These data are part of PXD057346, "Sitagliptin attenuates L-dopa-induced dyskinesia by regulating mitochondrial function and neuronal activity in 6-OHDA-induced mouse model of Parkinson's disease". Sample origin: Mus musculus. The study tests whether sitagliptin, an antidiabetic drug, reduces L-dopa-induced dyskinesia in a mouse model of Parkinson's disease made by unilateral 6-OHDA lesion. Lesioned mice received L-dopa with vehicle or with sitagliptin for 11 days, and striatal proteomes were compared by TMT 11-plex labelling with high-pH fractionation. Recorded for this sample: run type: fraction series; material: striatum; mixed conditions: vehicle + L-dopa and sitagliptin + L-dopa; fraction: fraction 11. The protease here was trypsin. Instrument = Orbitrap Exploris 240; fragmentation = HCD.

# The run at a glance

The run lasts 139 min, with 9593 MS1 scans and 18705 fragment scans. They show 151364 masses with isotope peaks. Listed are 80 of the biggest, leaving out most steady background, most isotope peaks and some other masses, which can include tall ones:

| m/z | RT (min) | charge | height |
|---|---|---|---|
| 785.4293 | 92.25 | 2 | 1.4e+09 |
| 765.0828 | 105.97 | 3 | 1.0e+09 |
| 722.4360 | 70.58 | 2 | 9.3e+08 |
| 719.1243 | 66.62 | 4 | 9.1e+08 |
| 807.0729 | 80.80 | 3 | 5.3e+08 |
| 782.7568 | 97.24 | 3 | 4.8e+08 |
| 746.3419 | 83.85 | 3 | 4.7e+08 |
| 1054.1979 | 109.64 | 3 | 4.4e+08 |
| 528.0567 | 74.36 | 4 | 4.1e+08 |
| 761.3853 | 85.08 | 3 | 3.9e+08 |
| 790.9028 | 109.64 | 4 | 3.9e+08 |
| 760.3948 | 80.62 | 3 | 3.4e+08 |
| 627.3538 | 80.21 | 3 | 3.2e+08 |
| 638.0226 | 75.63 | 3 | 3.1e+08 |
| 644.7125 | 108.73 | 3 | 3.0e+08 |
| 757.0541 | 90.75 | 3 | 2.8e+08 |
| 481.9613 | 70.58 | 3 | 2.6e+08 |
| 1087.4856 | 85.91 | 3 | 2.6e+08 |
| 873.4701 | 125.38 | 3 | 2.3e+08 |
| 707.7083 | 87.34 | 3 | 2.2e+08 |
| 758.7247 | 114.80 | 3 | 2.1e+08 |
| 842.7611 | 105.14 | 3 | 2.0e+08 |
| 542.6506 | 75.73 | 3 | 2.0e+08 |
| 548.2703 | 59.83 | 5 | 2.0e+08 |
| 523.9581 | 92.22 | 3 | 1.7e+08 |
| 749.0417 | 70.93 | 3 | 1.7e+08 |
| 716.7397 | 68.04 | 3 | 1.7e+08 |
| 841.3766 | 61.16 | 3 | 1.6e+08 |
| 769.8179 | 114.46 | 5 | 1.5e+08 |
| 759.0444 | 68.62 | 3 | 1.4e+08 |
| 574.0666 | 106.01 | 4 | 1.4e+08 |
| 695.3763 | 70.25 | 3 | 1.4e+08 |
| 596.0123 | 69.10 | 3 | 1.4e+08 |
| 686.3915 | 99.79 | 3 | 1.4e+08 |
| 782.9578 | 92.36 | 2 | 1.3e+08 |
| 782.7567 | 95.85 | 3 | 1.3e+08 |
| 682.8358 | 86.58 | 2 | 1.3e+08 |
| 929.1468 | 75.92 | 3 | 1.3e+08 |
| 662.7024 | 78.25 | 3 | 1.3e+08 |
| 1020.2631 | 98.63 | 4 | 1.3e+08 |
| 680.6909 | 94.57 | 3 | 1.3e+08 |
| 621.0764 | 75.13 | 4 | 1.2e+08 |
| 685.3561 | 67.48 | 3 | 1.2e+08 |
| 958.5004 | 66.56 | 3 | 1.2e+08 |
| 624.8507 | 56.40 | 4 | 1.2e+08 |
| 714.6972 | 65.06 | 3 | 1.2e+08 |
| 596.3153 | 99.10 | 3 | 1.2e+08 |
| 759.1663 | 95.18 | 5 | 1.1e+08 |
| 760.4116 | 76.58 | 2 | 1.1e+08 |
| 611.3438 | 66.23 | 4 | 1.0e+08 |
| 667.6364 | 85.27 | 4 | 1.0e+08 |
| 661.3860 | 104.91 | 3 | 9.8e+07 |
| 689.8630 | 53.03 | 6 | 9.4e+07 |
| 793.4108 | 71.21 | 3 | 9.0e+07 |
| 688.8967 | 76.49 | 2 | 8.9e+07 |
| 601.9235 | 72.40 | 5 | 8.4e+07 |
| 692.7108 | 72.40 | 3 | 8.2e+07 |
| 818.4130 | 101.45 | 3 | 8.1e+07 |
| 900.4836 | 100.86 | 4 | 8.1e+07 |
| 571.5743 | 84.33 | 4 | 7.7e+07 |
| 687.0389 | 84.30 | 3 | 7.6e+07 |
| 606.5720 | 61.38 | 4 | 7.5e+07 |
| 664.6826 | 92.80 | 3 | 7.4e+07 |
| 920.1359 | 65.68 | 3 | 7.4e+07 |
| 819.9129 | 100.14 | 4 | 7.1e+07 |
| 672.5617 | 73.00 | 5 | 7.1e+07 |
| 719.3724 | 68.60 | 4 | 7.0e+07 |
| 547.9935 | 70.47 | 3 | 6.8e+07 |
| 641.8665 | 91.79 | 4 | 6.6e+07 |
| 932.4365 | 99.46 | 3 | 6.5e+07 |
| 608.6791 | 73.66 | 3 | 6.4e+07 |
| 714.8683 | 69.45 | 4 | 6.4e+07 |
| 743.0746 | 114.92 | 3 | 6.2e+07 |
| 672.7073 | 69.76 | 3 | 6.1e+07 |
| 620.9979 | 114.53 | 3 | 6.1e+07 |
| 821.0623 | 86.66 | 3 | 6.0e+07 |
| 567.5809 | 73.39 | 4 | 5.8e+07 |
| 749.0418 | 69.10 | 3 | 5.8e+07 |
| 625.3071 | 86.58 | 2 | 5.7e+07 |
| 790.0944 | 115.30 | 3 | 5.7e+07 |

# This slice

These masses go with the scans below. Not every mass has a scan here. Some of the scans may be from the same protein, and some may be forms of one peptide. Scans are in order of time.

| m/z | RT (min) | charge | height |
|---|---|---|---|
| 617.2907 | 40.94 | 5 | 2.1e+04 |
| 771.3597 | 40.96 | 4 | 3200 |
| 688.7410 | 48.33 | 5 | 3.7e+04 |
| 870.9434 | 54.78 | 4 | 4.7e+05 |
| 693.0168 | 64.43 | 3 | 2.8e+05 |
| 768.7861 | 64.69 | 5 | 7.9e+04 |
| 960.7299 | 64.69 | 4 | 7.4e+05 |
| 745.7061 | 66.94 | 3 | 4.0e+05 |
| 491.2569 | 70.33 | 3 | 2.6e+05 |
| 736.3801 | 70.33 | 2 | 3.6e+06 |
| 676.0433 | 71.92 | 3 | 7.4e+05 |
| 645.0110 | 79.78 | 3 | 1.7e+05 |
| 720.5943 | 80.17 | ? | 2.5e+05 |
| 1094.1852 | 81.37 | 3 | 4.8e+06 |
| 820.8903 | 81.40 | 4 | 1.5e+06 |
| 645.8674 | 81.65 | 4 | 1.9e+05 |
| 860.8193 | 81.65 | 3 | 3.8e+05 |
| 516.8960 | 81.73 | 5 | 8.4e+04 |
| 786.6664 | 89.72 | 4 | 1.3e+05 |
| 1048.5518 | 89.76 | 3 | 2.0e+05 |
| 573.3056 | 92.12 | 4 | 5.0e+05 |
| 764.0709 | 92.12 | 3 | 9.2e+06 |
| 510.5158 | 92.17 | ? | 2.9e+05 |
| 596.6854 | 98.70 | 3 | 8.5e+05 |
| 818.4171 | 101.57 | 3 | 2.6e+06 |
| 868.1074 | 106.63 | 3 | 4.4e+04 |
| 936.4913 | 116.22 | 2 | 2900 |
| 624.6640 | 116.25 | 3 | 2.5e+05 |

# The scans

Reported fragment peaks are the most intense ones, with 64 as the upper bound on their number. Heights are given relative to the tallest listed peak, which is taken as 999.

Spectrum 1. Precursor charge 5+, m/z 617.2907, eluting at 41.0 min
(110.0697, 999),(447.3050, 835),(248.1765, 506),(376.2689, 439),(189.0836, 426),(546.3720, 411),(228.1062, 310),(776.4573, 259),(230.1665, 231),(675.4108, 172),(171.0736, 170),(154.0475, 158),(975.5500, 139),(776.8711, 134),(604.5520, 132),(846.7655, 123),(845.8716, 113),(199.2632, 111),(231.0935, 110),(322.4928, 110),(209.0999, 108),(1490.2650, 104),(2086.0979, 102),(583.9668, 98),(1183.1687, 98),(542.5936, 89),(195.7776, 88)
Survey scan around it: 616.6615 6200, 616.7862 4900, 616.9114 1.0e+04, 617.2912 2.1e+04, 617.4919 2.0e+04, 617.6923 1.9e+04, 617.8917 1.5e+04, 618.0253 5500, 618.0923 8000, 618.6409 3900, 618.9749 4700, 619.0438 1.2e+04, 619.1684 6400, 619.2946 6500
First choice: (tmt)-SEM(ox)EM(ox)AHLYSLC(cam)DAAHAQTEVAK(tmt) (90%)
Source protein: Mitochondrial import receptor subunit TOM70 (Tomm70, Q9CZW5)
Peak assignments:
376.2689	y1+
447.3050	y2+
546.3720	y3+
675.4108	y4+
776.4573	y5+
975.5500	y7+
209.0999	internal AH
231.0935	internal TE
110.0697	immonium H
230.1665	intact tag

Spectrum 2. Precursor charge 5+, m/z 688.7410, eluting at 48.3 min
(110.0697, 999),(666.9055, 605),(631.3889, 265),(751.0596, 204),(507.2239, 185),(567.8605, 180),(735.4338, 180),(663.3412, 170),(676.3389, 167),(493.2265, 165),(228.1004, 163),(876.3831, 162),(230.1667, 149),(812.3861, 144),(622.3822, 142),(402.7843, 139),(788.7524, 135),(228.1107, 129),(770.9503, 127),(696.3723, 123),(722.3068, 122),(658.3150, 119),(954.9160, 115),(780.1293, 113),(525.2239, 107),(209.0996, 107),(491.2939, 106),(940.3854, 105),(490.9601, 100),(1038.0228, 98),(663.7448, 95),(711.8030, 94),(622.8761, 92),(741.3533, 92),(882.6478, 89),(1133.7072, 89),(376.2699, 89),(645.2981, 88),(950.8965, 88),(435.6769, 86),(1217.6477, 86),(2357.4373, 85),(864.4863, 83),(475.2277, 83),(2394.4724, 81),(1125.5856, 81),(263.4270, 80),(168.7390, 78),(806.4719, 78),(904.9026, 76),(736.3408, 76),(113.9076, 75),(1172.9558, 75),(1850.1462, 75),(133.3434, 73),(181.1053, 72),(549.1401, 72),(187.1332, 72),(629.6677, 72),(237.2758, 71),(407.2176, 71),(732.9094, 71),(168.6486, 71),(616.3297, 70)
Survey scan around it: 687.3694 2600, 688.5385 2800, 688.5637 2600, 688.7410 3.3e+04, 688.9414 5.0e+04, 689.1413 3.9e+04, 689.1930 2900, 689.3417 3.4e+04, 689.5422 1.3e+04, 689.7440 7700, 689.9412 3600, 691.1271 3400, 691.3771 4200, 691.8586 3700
First choice: (tmt)-SEM(ox)EM(ox)AHLYSLC(cam)DAAHAQTEVAK(tmt)K(tmt) (99%)
Source protein: Mitochondrial import receptor subunit TOM70 (Tomm70, Q9CZW5)
Peak assignments:
376.2699	y1+
402.7843	y3++
1133.7072	y6+
631.3889	y7++
666.9055	y8++
735.4338	y9++
770.9503	y10++
806.4719	y11++
629.6677	y13+++
696.3723	y15+++
1125.5856	y16++
722.3068	b4+
940.3854	b6+
622.3822	y7-H2O++
622.8761	y7-NH3++
658.3150	b4-CH4SO+
876.3831	b6-CH4SO+
711.8030	b10-H2O++
110.0697	immonium H
230.1667	intact tag

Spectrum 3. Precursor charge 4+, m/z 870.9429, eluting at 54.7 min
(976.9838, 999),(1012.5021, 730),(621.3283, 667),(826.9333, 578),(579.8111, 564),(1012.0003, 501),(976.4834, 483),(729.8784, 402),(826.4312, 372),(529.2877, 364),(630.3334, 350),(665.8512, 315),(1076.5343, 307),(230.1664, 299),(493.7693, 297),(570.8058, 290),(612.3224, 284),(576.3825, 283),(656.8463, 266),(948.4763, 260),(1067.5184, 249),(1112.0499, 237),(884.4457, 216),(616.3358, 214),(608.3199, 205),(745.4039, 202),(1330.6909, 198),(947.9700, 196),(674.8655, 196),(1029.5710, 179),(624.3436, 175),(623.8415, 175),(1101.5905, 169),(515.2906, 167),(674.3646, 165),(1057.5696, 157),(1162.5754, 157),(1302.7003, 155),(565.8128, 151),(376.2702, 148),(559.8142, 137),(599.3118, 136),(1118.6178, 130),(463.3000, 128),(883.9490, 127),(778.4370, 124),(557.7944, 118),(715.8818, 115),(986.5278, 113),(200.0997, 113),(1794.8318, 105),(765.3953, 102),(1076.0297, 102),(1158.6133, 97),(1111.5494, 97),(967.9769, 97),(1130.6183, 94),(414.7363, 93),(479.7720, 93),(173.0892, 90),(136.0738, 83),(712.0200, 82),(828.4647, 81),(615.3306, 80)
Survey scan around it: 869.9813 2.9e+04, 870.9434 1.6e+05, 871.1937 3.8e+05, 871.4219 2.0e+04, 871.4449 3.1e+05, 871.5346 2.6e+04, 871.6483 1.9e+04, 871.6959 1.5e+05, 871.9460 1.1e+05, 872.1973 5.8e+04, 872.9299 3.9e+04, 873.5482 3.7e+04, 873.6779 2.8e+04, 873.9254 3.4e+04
First choice: (tmt)-LREAEASATTAQAGGADYLEQPSRSDLSK(tmt) (99%)
Source protein: Ubiquitin carboxyl-terminal hydrolase 25 (Usp25, P57080)
Peak assignments:
376.2702	y1+
463.3000	y2+
576.3825	y3+
778.4370	y5+
1118.6178	y8+
559.8142	y8++
623.8415	y9++
826.4312	y12++
883.9490	y13++
947.9700	y15++
976.4834	y16++
1012.0003	y17++
1076.0297	y18++
1111.5494	y19++
828.4647	b5+
414.7363	b5++
986.5278	b7+
493.7693	b7++
1057.5696	b8+
529.2877	b8++
1158.6133	b9+
579.8111	b9++
630.3334	b10++
1330.6909	b11+
665.8512	b11++
729.8784	b12++
765.3953	b13++
1101.5905	y8-NH3+
615.3306	y9-NH3++
967.9769	y16-NH3++
1067.5184	y18-NH3++
570.8058	b9-H2O++
621.3283	b10-H2O++
656.8463	b11-H2O++
1029.5710	a8+
1130.6183	a9+
1302.7003	a11+
173.0892	internal AT
200.0997	internal AQ
136.0738	immonium Y
230.1664	intact tag
624.3436	y9++ isotope
826.9333	y12++ isotope
884.4457	y13++ isotope
948.4763	y15++ isotope
976.9838	y16++ isotope
1012.5021	y17++ isotope
1112.0499	y19++ isotope

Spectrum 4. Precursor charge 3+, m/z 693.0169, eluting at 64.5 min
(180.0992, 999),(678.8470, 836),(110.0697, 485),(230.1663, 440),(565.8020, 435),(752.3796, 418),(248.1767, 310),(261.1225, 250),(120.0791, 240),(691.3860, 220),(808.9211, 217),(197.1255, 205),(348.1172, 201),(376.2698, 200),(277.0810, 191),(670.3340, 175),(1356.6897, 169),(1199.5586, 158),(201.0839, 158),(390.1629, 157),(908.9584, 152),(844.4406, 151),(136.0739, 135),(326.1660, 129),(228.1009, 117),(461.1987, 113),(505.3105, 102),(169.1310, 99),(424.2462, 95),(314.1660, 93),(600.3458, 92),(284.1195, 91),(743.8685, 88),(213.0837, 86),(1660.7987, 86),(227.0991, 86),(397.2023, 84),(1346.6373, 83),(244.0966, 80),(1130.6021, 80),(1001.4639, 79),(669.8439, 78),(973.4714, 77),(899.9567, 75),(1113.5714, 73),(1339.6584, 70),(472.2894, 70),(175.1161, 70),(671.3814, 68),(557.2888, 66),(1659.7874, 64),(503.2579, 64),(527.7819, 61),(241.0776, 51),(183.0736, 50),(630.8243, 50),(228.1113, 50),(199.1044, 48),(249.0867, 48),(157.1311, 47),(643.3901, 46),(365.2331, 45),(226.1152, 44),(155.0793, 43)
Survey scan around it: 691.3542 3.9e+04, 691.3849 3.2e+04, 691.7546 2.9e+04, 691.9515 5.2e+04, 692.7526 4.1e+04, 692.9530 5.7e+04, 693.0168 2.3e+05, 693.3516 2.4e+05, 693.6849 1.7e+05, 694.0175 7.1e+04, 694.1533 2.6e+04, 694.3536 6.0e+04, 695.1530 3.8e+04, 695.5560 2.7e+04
First choice: LM(ox)EALFPEGPERWEK(tmt) (99%)
Source protein: Rho guanine nucleotide exchange factor 2 (Arhgef2, Q60875)
Peak assignments:
376.2698	y1+
505.3105	y2+
691.3860	y3+
424.2462	y4++
1130.6021	y7+
565.8020	y7++
1356.6897	y9+
678.8470	y9++
752.3796	y10++
808.9211	y11++
844.4406	y12++
908.9584	y13++
261.1225	b2+
390.1629	b3+
461.1987	b4+
1113.5714	y7-NH3+
557.2888	y7-NH3++
1339.6584	y9-NH3+
669.8439	y9-H2O++
670.3340	y9-NH3++
743.8685	y10-NH3++
899.9567	y13-H2O++
973.4714	y14-H2O++
197.1255	b2-CH4SO+
326.1660	b3-CH4SO+
397.2023	b4-CH4SO+
155.0793	internal GP
183.0736	internal EA-H2O
199.1044	internal PE-CO
201.0839	internal EA
227.0991	internal PE
249.0867	internal M(ox)E-CO
277.0810	internal M(ox)E
284.1195	internal PEG
314.1660	internal EAL
348.1172	internal M(ox)EA
120.0791	immonium F
230.1663	intact tag

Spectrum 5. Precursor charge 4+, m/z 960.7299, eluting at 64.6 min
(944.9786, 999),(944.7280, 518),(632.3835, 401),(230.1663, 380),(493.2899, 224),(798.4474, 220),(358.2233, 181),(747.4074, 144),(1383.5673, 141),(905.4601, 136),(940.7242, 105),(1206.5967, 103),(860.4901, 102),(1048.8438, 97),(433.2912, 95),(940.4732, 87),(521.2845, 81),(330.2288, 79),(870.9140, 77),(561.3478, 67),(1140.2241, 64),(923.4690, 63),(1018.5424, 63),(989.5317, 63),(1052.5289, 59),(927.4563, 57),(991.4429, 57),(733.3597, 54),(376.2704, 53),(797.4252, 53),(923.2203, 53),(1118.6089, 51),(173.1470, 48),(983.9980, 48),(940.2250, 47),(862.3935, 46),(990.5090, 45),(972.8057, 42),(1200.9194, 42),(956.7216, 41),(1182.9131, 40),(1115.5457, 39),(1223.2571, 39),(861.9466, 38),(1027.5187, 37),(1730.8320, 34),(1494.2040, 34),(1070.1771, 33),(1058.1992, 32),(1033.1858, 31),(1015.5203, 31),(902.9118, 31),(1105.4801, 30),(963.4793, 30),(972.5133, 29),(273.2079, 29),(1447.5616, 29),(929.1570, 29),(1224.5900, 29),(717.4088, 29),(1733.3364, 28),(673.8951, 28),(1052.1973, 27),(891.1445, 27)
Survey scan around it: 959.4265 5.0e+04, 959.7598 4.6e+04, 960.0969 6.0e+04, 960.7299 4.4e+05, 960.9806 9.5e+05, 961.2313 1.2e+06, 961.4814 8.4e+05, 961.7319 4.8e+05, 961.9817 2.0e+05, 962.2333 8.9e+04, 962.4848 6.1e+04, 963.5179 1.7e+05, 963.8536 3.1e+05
First choice: (tmt)-QYM(ox)EEENYDK(tmt)IISEC(cam)SK(tmt)EIDAQGK(tmt) (99%)
Source protein: Mitochondrial import receptor subunit TOM70 (Tomm70, Q9CZW5)
Peak assignments:
376.2704	y1+
433.2912	y2+
561.3478	y3+
632.3835	y4+
747.4074	y5+
860.4901	y6+
989.5317	y7+
673.8951	y8++
717.4088	y9++
797.4252	y10++
861.9466	y11++
905.4601	y12++
1018.5424	y14++
798.4474	y15+++
891.1445	y17+++
929.1570	y18+++
1058.1992	y21+++
358.2233	b1+
521.2845	b2+
1447.5616	b9+
902.9118	b10++
1070.1771	b20+++
972.5133	y7-NH3+
1733.3364	y23-NH3++
733.3597	b4-CH4SO+
991.4429	b6-CH4SO+
1105.4801	b7-CH4SO+
1383.5673	b9-CH4SO+
330.2288	a1+
493.2899	a2+
944.7280	precursor-CH4SO++++
230.1663	intact tag
944.9786	precursor-CH4SO++++ isotope

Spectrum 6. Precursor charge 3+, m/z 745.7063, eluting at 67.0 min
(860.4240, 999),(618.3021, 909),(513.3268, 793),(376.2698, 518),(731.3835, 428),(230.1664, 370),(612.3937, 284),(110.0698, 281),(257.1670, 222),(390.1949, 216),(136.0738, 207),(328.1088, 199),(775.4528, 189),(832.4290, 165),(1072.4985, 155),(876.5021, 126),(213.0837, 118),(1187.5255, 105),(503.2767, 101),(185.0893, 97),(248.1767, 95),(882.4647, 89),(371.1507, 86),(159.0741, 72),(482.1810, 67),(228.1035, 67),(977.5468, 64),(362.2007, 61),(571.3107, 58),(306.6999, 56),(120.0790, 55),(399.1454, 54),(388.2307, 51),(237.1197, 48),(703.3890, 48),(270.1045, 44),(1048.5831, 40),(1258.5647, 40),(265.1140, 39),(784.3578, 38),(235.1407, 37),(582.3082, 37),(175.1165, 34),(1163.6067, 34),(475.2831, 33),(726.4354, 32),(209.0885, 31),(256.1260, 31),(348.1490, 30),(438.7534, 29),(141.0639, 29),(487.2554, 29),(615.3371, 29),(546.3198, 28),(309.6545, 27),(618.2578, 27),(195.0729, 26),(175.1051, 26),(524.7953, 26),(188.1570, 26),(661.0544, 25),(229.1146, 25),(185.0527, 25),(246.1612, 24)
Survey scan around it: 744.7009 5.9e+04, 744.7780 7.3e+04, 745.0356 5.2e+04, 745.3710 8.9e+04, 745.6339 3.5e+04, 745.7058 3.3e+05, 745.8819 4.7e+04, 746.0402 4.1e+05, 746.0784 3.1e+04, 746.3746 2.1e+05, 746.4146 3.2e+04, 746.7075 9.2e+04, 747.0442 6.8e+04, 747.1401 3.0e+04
First choice: (tmt)-C(cam)IDLEPDN(deam)ATTYVHK(tmt) (99%)
Source protein: Mitochondrial import receptor subunit TOM70 (Tomm70, Q9CZW5)
Peak assignments:
376.2698	y1+
513.3268	y2+
257.1670	y2++
612.3937	y3+
306.6999	y3++
775.4528	y4+
388.2307	y4++
876.5021	y5+
438.7534	y5++
977.5468	y6+
1048.5831	y7+
524.7953	y7++
1163.6067	y8+
582.3082	y8++
390.1949	b1+
503.2767	b2+
618.3021	b3+
731.3835	b4+
860.4240	b5+
1072.4985	b7+
1187.5255	b8+
1258.5647	b9+
362.2007	a1+
475.2831	a2+
703.3890	a4+
832.4290	a5+
185.0893	internal PD-CO
213.0837	internal PD
229.1146	internal ID
237.1197	internal TY-CO
265.1140	internal TY
328.1088	internal PDN(deam)
399.1454	internal PDN(deam)A
110.0698	immonium H
136.0738	immonium Y
230.1664	intact tag

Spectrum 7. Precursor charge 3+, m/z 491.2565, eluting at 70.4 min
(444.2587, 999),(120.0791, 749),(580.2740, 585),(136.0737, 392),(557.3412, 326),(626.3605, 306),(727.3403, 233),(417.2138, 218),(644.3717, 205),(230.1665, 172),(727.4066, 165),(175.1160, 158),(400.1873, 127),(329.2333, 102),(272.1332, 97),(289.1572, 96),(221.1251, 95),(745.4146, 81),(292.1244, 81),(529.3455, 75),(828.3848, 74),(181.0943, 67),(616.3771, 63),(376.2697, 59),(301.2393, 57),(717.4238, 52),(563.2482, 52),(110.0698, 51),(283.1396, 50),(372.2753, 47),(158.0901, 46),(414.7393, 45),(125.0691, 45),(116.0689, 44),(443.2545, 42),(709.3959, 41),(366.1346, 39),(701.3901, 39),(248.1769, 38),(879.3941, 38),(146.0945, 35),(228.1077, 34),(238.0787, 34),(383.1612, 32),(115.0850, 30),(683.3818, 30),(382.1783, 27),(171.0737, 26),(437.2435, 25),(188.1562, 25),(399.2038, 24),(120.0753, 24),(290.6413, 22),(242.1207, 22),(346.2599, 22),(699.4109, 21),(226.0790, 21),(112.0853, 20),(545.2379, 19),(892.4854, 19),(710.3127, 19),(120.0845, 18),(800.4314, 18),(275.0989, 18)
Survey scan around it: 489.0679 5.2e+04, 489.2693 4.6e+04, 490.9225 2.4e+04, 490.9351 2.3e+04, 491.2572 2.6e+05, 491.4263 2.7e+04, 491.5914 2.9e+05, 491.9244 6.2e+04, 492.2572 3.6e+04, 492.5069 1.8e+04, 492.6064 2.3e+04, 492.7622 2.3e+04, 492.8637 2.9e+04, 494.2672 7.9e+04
First choice: (tmt)-VDLSTFYQNR (99%)
Source protein: Mitochondrial import receptor subunit TOM70 (Tomm70, Q9CZW5)
Peak assignments:
175.1160	y1+
289.1572	y2+
417.2138	y3+
580.2740	y4+
290.6413	y4++
727.3403	y5+
828.3848	y6+
329.2333	b1+
444.2587	b2+
557.3412	b3+
644.3717	b4+
745.4146	b5+
892.4854	b6+
158.0901	y1-NH3+
272.1332	y2-NH3+
399.2038	y3-H2O+
400.1873	y3-NH3+
563.2482	y4-NH3+
710.3127	y5-NH3+
626.3605	b4-H2O+
727.4066	b5-H2O+
301.2393	a1+
529.3455	a3+
616.3771	a4+
717.4238	a5+
292.1244	internal YQ
112.0853	immonium R-NH3
120.0791	immonium F
136.0737	immonium Y
230.1665	intact tag

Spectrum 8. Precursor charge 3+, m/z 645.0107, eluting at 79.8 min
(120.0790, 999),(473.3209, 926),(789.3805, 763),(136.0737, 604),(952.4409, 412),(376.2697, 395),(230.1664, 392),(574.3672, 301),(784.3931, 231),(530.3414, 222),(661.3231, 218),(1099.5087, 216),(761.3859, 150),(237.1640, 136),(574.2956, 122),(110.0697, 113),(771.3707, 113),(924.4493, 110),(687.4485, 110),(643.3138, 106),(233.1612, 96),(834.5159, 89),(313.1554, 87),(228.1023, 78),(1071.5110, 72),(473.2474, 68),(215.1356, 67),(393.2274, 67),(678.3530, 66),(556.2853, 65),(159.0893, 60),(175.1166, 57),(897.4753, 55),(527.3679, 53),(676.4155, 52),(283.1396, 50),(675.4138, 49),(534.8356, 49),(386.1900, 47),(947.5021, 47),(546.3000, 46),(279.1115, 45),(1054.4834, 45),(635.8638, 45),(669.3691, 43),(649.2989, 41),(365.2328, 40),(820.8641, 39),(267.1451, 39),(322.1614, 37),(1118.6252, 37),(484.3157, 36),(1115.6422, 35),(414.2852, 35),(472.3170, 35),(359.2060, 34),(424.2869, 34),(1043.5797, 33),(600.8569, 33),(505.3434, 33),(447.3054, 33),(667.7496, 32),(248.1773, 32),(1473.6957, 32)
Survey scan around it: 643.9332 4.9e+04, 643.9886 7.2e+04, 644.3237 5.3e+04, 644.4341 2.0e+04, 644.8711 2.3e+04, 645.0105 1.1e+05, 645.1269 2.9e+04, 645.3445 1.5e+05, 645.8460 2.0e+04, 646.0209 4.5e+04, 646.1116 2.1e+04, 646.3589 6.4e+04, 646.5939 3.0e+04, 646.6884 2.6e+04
First choice: (tmt)-ENTSQYFFITPK(tmt) (99%)
Source protein: Structural maintenance of chromosomes protein 5 (Smc5, Q8CG46)
Peak assignments:
376.2697	y1+
473.3209	y2+
237.1640	y2++
574.3672	y3+
687.4485	y4+
834.5159	y5+
359.2060	b1+
473.2474	b2+
574.2956	b3+
661.3231	b4+
789.3805	b5+
952.4409	b6+
1099.5087	b7+
556.2853	b3-H2O+
643.3138	b4-H2O+
771.3707	b5-H2O+
546.3000	a3+
761.3859	a5+
924.4493	a6+
1071.5110	a7+
215.1356	internal IT
120.0790	immonium F
136.0737	immonium Y
230.1664	intact tag

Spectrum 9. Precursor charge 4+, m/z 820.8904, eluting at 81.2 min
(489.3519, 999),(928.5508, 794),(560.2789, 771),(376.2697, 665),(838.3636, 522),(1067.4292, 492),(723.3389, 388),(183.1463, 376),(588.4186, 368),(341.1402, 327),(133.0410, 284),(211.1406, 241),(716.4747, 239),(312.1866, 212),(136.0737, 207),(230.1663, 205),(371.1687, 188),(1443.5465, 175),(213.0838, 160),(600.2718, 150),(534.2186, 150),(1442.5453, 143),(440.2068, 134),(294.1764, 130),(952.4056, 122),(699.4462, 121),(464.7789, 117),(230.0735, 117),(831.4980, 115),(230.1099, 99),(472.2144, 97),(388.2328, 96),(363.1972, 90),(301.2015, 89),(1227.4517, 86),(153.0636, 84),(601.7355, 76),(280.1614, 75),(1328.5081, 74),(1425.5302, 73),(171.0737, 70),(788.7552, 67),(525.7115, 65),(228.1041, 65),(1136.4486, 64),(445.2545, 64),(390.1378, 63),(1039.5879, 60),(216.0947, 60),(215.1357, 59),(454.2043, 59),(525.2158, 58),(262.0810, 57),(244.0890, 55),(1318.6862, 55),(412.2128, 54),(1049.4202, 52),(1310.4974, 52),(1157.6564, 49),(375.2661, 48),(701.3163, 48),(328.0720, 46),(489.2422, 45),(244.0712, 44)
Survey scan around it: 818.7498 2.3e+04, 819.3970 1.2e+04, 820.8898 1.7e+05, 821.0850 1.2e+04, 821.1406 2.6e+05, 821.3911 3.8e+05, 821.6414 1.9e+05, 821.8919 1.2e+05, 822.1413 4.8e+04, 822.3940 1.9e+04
First choice: (tmt)-ASGDYDNDC(cam)TNPITPLC(cam)TQPDQVIK(tmt) (99%)
Source protein: WD repeat-containing protein 48 (Wdr48, Q8BH57)
Peak assignments:
376.2697	y1+
489.3519	y2+
588.4186	y3+
716.4747	y4+
831.4980	y5+
928.5508	y6+
464.7789	y6++
1157.6564	y8+
301.2015	b1+
388.2328	b2+
445.2545	b3+
560.2789	b4+
723.3389	b5+
838.3636	b6+
952.4056	b7+
1067.4292	b8+
1227.4517	b9+
1328.5081	b10+
1442.5453	b11+
699.4462	y4-NH3+
1039.5879	y7-NH3+
1049.4202	b8-H2O+
1310.4974	b10-H2O+
1425.5302	b11-NH3+
183.1463	internal PI-CO
211.1406	internal PI
213.0838	internal PD
215.1357	internal IT
216.0947	internal TN
230.0735	internal DN
230.1099	internal TQ
244.0712	internal C(cam)T-H2O
244.0890	internal DQ
262.0810	internal C(cam)T
294.1764	internal PIT-H2O
312.1866	internal PIT
341.1402	internal QPD
371.1687	internal PLC(cam)
390.1378	internal C(cam)TQ
440.2068	internal PDQV
472.2144	internal TPLC(cam)
600.2718	internal PLC(cam)TQ
133.0410	immonium C(cam)
136.0737	immonium Y
230.1663	intact tag
1443.5465	b11+ isotope

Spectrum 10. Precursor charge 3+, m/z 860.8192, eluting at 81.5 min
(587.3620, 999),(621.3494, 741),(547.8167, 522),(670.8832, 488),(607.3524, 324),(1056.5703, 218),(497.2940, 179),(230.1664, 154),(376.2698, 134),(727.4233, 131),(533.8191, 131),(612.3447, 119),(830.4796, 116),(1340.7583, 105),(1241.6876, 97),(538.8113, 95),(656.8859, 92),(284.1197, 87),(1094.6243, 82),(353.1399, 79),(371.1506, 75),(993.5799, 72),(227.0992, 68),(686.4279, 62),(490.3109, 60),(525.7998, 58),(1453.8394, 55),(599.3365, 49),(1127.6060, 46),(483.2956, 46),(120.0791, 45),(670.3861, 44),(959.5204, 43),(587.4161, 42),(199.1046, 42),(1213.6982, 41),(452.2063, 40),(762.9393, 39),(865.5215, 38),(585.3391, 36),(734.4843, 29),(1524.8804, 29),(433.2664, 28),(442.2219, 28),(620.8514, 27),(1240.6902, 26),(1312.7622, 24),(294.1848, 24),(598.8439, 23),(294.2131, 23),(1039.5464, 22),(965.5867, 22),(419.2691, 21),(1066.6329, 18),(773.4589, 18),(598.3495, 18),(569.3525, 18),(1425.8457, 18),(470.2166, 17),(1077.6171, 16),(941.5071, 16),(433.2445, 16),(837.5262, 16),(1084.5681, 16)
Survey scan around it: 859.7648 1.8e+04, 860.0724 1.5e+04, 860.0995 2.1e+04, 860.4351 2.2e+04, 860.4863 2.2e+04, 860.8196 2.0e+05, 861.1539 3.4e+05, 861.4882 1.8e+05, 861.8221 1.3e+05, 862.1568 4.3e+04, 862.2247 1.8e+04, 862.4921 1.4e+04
First choice: (tmt)-K(tmt)FMQTFVLAPEGSVPNK(tmt) (99%)
Source protein: Ras GTPase-activating protein-binding protein 2 (G3bp2, P97379)
Peak assignments:
376.2698	y1+
490.3109	y2+
587.3620	y3+
294.1848	y3++
686.4279	y4+
773.4589	y5+
830.4796	y6+
959.5204	y7+
1056.5703	y8+
1127.6060	y9+
1240.6902	y10+
620.8514	y10++
670.3861	y11++
587.4161	b1+
294.2131	b1++
734.4843	b2+
865.5215	b3+
433.2664	b3++
993.5799	b4+
497.2940	b4++
1094.6243	b5+
547.8167	b5++
1241.6876	b6+
621.3494	b6++
1340.7583	b7+
670.8832	b7++
1453.8394	b8+
727.4233	b8++
1524.8804	b9+
762.9393	b9++
569.3525	y3-H2O+
941.5071	y7-H2O+
1039.5464	y8-NH3+
538.8113	b5-H2O++
612.3447	b6-H2O++
837.5262	a3+
965.5867	a4+
1066.6329	a5+
1213.6982	a6+
1312.7622	a7+
1425.8457	a8+
199.1046	internal PE-CO
227.0992	internal PE
284.1197	internal PEG
371.1506	internal PEGS
470.2166	internal PEGSV
120.0791	immonium F
230.1664	intact tag

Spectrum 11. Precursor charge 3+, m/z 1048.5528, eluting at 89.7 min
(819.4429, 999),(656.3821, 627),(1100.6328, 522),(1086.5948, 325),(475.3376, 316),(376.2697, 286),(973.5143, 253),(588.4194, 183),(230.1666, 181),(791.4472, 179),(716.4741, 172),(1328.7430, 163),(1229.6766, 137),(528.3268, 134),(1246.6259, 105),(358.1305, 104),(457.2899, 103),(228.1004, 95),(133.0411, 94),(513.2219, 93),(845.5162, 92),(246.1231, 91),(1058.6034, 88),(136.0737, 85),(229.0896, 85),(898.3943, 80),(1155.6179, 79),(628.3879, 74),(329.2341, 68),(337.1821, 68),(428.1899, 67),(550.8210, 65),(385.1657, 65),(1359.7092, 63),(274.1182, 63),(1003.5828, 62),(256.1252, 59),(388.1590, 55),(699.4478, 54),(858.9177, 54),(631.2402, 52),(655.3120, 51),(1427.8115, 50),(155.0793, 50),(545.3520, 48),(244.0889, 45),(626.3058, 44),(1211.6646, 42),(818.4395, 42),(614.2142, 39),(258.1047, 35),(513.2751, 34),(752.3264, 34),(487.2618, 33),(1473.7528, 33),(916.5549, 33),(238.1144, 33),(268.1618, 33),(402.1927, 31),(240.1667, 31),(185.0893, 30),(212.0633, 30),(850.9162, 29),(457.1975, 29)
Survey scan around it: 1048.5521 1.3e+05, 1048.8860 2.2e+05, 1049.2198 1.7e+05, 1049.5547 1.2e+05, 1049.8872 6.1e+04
First choice: (tmt)-VQAQYPGIC(cam)INNEVVEPSAEQIVK(tmt) (99%)
Source protein: Histamine N-methyltransferase (Hnmt, Q91VF2)
Peak assignments:
376.2697	y1+
475.3376	y2+
588.4194	y3+
716.4741	y4+
845.5162	y5+
916.5549	y6+
1003.5828	y7+
1100.6328	y8+
550.8210	y8++
1229.6766	y9+
1328.7430	y10+
1427.8115	y11+
329.2341	b1+
457.2899	b2+
528.3268	b3+
656.3821	b4+
819.4429	b5+
973.5143	b7+
1086.5948	b8+
1246.6259	b9+
1359.7092	b10+
1473.7528	b11+
699.4478	y4-NH3+
1211.6646	y9-H2O+
628.3879	a4+
791.4472	a5+
1058.6034	a8+
155.0793	internal PG
185.0893	internal PS
229.0896	internal NN
238.1144	internal PSA-H2O
244.0889	internal NE
246.1231	internal IC(cam)-CO
256.1252	internal PSA
258.1047	internal EQ
268.1618	internal PGI
274.1182	internal IC(cam)
358.1305	internal NNE
385.1657	internal EPSA
388.1590	internal C(cam)IN
428.1899	internal PGIC(cam)
457.1975	internal NNEV
513.2219	internal PSAEQ
626.3058	internal PSAEQI
655.3120	internal PGIC(cam)IN
133.0411	immonium C(cam)
136.0737	immonium Y
230.1666	intact tag

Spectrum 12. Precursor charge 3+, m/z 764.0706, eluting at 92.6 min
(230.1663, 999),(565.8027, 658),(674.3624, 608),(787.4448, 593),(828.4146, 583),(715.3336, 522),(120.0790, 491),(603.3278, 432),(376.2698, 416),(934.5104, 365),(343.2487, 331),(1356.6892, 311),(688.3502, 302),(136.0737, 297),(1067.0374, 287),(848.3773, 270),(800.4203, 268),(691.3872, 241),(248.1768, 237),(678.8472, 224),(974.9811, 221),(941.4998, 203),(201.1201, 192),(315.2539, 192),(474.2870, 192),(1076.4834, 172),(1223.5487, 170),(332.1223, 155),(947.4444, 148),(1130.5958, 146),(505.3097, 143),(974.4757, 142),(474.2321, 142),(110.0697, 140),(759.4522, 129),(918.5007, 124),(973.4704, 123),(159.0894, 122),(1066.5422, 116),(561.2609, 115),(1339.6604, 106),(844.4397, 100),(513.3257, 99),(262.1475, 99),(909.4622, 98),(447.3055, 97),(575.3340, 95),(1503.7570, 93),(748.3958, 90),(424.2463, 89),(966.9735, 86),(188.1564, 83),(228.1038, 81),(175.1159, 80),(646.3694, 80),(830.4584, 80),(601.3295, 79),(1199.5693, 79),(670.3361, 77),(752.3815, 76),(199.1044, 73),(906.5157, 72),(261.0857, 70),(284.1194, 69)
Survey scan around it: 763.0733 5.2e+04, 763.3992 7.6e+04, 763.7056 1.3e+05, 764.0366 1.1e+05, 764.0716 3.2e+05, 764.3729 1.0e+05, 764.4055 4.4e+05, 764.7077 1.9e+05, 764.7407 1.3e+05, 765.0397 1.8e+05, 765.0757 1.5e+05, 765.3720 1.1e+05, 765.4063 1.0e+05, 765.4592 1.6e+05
Relative to scan 4, the neutral mass is about 213.16 Da heavier. The peaks in common include scan 4's y3+, y4++, y7+, y7++, y9+, y9++, y10++ and y12++. Shifted by that mass: that scan's b2+ to 474.2870, b3+ to 603.3278, b4+ to 674.3624.
First choice: (tmt)-LMEALFPEGPERWEK(tmt) (99%)
Source protein: Rho guanine nucleotide exchange factor 2 (Arhgef2, Q60875)
Peak assignments:
376.2698	y1+
505.3097	y2+
691.3872	y3+
424.2463	y4++
1130.5958	y7+
565.8027	y7++
1356.6892	y9+
678.8472	y9++
1503.7570	y10+
752.3815	y10++
844.4397	y12++
974.4757	y14++
343.2487	b1+
474.2870	b2+
603.3278	b3+
674.3624	b4+
787.4448	b5+
934.5104	b6+
830.4584	y4-NH3+
1339.6604	y9-NH3+
670.3361	y9-NH3++
315.2539	a1+
575.3340	a3+
646.3694	a4+
759.4522	a5+
906.5157	a6+
261.0857	internal ME
284.1194	internal PEG
332.1223	internal MEA
120.0790	immonium F
159.0894	immonium W
230.1663	intact tag
974.9811	y14++ isotope

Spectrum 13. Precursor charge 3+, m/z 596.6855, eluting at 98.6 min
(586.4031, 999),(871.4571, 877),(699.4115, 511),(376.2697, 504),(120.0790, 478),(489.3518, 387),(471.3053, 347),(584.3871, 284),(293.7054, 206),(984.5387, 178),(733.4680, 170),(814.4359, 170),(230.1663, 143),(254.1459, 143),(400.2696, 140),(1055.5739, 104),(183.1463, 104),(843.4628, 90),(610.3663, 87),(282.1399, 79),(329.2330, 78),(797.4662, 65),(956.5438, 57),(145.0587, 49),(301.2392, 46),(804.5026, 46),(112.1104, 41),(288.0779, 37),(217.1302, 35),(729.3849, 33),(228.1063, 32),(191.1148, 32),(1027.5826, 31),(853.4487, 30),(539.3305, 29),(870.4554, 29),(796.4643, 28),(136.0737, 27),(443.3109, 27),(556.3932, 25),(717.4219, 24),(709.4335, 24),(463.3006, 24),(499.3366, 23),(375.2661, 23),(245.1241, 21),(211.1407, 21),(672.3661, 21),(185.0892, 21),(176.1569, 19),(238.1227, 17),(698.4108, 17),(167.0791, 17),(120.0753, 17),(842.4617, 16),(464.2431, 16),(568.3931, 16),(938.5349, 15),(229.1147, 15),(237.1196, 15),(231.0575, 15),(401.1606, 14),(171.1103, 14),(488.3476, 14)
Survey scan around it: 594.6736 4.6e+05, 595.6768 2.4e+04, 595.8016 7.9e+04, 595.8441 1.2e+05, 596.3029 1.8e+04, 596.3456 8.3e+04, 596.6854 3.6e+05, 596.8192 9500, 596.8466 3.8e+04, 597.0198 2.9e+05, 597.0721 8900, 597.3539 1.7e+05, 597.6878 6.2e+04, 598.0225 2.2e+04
First choice: (tmt)-VAAIDN(deam)GLAFPLK(tmt) (99%)
Source protein: Phosphatidylinositol 4-kinase type 2-alpha (Pi4k2a, Q2TBE6)
Peak assignments:
376.2697	y1+
489.3518	y2+
586.4031	y3+
293.7054	y3++
733.4680	y4+
804.5026	y5+
329.2330	b1+
400.2696	b2+
471.3053	b3+
584.3871	b4+
699.4115	b5+
814.4359	b6+
871.4571	b7+
984.5387	b8+
1055.5739	b9+
568.3931	y3-H2O+
853.4487	b7-H2O+
301.2392	a1+
443.3109	a3+
556.3932	a4+
843.4628	a7+
956.5438	a8+
1027.5826	a9+
171.1103	internal GL
183.1463	internal PL-CO
211.1407	internal PL
217.1302	internal FP-CO
229.1147	internal ID
231.0575	internal DN(deam)
245.1241	internal FP
288.0779	internal DN(deam)G
401.1606	internal IDN(deam)G
120.0790	immonium F
230.1663	intact tag

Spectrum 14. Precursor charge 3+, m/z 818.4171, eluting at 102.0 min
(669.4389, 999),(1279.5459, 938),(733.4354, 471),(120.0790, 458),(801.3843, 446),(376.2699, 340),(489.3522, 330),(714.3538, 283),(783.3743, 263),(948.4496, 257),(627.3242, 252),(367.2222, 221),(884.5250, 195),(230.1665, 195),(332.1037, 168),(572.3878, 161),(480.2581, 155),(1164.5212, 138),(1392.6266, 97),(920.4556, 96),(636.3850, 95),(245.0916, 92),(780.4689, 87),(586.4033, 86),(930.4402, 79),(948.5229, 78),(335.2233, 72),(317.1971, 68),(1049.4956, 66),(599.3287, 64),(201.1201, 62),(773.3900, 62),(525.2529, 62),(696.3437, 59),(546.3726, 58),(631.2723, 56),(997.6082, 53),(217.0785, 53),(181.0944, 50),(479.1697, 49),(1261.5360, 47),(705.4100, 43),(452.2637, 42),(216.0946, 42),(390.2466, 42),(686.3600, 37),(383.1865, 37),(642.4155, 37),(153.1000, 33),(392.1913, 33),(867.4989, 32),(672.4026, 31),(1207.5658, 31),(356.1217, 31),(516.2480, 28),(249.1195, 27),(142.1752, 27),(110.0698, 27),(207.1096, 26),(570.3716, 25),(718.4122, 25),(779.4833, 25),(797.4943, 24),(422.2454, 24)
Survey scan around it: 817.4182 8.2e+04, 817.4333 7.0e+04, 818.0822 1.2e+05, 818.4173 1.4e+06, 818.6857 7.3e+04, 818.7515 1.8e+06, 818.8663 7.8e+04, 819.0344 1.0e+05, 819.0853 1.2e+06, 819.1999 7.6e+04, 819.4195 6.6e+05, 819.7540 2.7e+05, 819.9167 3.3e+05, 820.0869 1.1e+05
First choice: (tmt)-SYFSSFTDDIISQPM(ox)LK(tmt) (99%)
Source protein: Mitochondrial import receptor subunit TOM70 (Tomm70, Q9CZW5)
Peak assignments:
376.2699	y1+
489.3522	y2+
636.3850	y3+
733.4354	y4+
367.2222	y4++
948.5229	y6+
317.1971	b1+
480.2581	b2+
627.3242	b3+
714.3538	b4+
801.3843	b5+
948.4496	b6+
1049.4956	b7+
1164.5212	b8+
1279.5459	b9+
1392.6266	b10+
572.3878	y3-CH4SO+
669.4389	y4-CH4SO+
335.2233	y4-CH4SO++
797.4943	y5-CH4SO+
884.5250	y6-CH4SO+
997.6082	y7-CH4SO+
696.3437	b4-H2O+
783.3743	b5-H2O+
930.4402	b6-H2O+
1261.5360	b9-H2O+
452.2637	a2+
599.3287	a3+
686.3600	a4+
773.3900	a5+
920.4556	a6+
201.1201	internal IS
216.0946	internal SQ
217.0785	internal TD
245.0916	internal PM(ox)
249.1195	internal FT
332.1037	internal TDD
479.1697	internal FTDD
120.0790	immonium F
230.1665	intact tag

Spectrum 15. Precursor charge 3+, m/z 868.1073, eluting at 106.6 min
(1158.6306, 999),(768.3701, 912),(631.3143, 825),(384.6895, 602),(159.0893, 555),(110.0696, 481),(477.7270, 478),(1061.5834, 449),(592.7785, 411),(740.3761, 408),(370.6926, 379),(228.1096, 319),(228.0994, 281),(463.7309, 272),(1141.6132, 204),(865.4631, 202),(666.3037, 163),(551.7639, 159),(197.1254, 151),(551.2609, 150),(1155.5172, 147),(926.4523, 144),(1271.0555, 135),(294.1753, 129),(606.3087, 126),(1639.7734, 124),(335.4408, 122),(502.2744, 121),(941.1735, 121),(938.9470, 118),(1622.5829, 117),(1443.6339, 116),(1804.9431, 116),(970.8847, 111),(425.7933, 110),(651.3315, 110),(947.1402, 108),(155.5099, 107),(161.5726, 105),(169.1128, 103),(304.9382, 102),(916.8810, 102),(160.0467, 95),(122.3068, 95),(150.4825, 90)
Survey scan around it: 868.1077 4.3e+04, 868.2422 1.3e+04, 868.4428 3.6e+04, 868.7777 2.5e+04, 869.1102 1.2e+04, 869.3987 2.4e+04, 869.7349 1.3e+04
First choice: (tmt)-SGQEHWFTELPPVLTFELSR (90%)
Source protein: Ubiquitin carboxyl-terminal hydrolase 25 (Usp25, P57080)
Peak assignments:
651.3315	y5+
865.4631	y7+
1061.5834	y9+
1158.6306	y10+
502.2744	b3+
631.3143	b4+
768.3701	b5+
384.6895	b5++
477.7270	b6++
551.2609	b7++
666.3037	b9++
1141.6132	y10-NH3+
592.7785	b8-H2O++
740.3761	a5+
197.1254	internal PV
294.1753	internal PPV
110.0696	immonium H
159.0893	immonium W
551.7639	b7++ isotope

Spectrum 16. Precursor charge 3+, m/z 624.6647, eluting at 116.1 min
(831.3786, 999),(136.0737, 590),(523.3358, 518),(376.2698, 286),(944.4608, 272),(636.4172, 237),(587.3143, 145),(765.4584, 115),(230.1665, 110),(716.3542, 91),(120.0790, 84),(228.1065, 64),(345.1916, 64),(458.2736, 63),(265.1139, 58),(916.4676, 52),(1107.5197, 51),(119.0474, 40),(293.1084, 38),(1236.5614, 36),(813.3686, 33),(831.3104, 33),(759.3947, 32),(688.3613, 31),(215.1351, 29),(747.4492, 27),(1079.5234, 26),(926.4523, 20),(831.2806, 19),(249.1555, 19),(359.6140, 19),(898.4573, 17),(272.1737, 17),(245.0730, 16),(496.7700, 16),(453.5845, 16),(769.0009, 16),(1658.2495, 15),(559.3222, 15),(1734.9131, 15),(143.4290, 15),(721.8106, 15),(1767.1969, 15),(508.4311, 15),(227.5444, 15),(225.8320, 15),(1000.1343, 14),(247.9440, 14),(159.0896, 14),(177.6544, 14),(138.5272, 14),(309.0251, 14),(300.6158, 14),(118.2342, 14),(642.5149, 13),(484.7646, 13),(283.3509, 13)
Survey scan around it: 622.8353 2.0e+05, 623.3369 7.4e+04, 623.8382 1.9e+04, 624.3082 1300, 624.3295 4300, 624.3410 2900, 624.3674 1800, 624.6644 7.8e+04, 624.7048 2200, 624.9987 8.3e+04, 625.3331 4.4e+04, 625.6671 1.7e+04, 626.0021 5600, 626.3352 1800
First choice: (tmt)-DLEEDLYELFK(tmt) (99%)
Source protein: Phosphatidylinositol 4-kinase type 2-alpha (Pi4k2a, Q2TBE6)
Peak assignments:
376.2698	y1+
523.3358	y2+
636.4172	y3+
765.4584	y4+
345.1916	b1+
458.2736	b2+
587.3143	b3+
716.3542	b4+
831.3786	b5+
944.4608	b6+
1107.5197	b7+
1236.5614	b8+
747.4492	y4-H2O+
813.3686	b5-H2O+
926.4523	b6-H2O+
559.3222	a3+
688.3613	a4+
916.4676	a6+
1079.5234	a7+
245.0730	internal ED
265.1139	internal YE-CO
293.1084	internal YE
120.0790	immonium F
136.0737	immonium Y
230.1665	intact tag

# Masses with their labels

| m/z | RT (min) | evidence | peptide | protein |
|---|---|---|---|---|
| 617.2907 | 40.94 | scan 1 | (tmt)-SEM(ox)EM(ox)AHLYSLC(cam)DAAHAQTEVAK(tmt) | Tomm70 |
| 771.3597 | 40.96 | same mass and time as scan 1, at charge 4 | (tmt)-SEM(ox)EM(ox)AHLYSLC(cam)DAAHAQTEVAK(tmt) | Tomm70 |
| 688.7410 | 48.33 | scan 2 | (tmt)-SEM(ox)EM(ox)AHLYSLC(cam)DAAHAQTEVAK(tmt)K(tmt) | Tomm70 |
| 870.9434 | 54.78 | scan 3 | (tmt)-LREAEASATTAQAGGADYLEQPSRSDLSK(tmt) | Usp25 |
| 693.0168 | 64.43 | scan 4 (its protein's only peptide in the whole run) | LM(ox)EALFPEGPERWEK(tmt) | Arhgef2 (rests on one peptide) |
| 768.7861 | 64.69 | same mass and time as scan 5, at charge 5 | (tmt)-QYM(ox)EEENYDK(tmt)IISEC(cam)SK(tmt)EIDAQGK(tmt) | Tomm70 |
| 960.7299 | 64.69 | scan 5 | (tmt)-QYM(ox)EEENYDK(tmt)IISEC(cam)SK(tmt)EIDAQGK(tmt) | Tomm70 |
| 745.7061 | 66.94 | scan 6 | (tmt)-C(cam)IDLEPDN(deam)ATTYVHK(tmt) | Tomm70 |
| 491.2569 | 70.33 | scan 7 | (tmt)-VDLSTFYQNR | Tomm70 |
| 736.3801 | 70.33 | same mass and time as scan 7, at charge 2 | (tmt)-VDLSTFYQNR | Tomm70 |
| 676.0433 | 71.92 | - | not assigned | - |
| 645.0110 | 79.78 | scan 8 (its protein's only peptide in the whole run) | (tmt)-ENTSQYFFITPK(tmt) | Smc5 (rests on one peptide) |
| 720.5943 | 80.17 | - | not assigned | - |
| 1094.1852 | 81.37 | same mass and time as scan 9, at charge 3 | (tmt)-ASGDYDNDC(cam)TNPITPLC(cam)TQPDQVIK(tmt) | Wdr48 |
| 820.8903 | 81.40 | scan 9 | (tmt)-ASGDYDNDC(cam)TNPITPLC(cam)TQPDQVIK(tmt) | Wdr48 |
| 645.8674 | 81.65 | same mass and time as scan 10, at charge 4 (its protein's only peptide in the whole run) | (tmt)-K(tmt)FMQTFVLAPEGSVPNK(tmt) | G3bp2 (rests on one peptide) |
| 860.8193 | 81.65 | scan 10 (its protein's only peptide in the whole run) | (tmt)-K(tmt)FMQTFVLAPEGSVPNK(tmt) | G3bp2 (rests on one peptide) |
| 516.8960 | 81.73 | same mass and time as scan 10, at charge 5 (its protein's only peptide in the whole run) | (tmt)-K(tmt)FMQTFVLAPEGSVPNK(tmt) | G3bp2 (rests on one peptide) |
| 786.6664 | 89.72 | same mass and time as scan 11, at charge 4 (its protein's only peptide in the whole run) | (tmt)-VQAQYPGIC(cam)INNEVVEPSAEQIVK(tmt) | Hnmt (rests on one peptide) |
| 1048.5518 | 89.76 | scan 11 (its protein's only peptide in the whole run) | (tmt)-VQAQYPGIC(cam)INNEVVEPSAEQIVK(tmt) | Hnmt (rests on one peptide) |
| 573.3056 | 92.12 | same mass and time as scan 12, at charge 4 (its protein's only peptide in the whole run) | (tmt)-LMEALFPEGPERWEK(tmt) | Arhgef2 (rests on one peptide) |
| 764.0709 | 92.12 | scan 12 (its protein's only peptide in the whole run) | (tmt)-LMEALFPEGPERWEK(tmt) | Arhgef2 (rests on one peptide) |
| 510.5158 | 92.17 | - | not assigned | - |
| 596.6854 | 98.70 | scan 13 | (tmt)-VAAIDN(deam)GLAFPLK(tmt) | Pi4k2a |
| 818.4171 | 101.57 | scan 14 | (tmt)-SYFSSFTDDIISQPM(ox)LK(tmt) | Tomm70 |
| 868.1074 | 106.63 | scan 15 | (tmt)-SGQEHWFTELPPVLTFELSR | Usp25 |
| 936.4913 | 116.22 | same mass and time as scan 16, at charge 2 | (tmt)-DLEEDLYELFK(tmt) | Pi4k2a |
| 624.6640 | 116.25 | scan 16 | (tmt)-DLEEDLYELFK(tmt) | Pi4k2a |

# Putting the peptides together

- Scans 1, 2, 5, 6, 7 and 14: 6 peptides of Mitochondrial import receptor subunit TOM70 (Tomm70, Q9CZW5). These scans cover residues 153-162, 262-278, 306-329, 505-519 and 580-603 of its 611 residues.
- Scans 3 and 15: 2 peptides of Ubiquitin carboxyl-terminal hydrolase 25 (Usp25, P57080). These scans cover residues 357-376 and 723-751 of its 1055 residues.
- Scans 13 and 16: 2 peptides of Phosphatidylinositol 4-kinase type 2-alpha (Pi4k2a, Q2TBE6). These scans cover residues 342-354 and 396-406 of its 479 residues.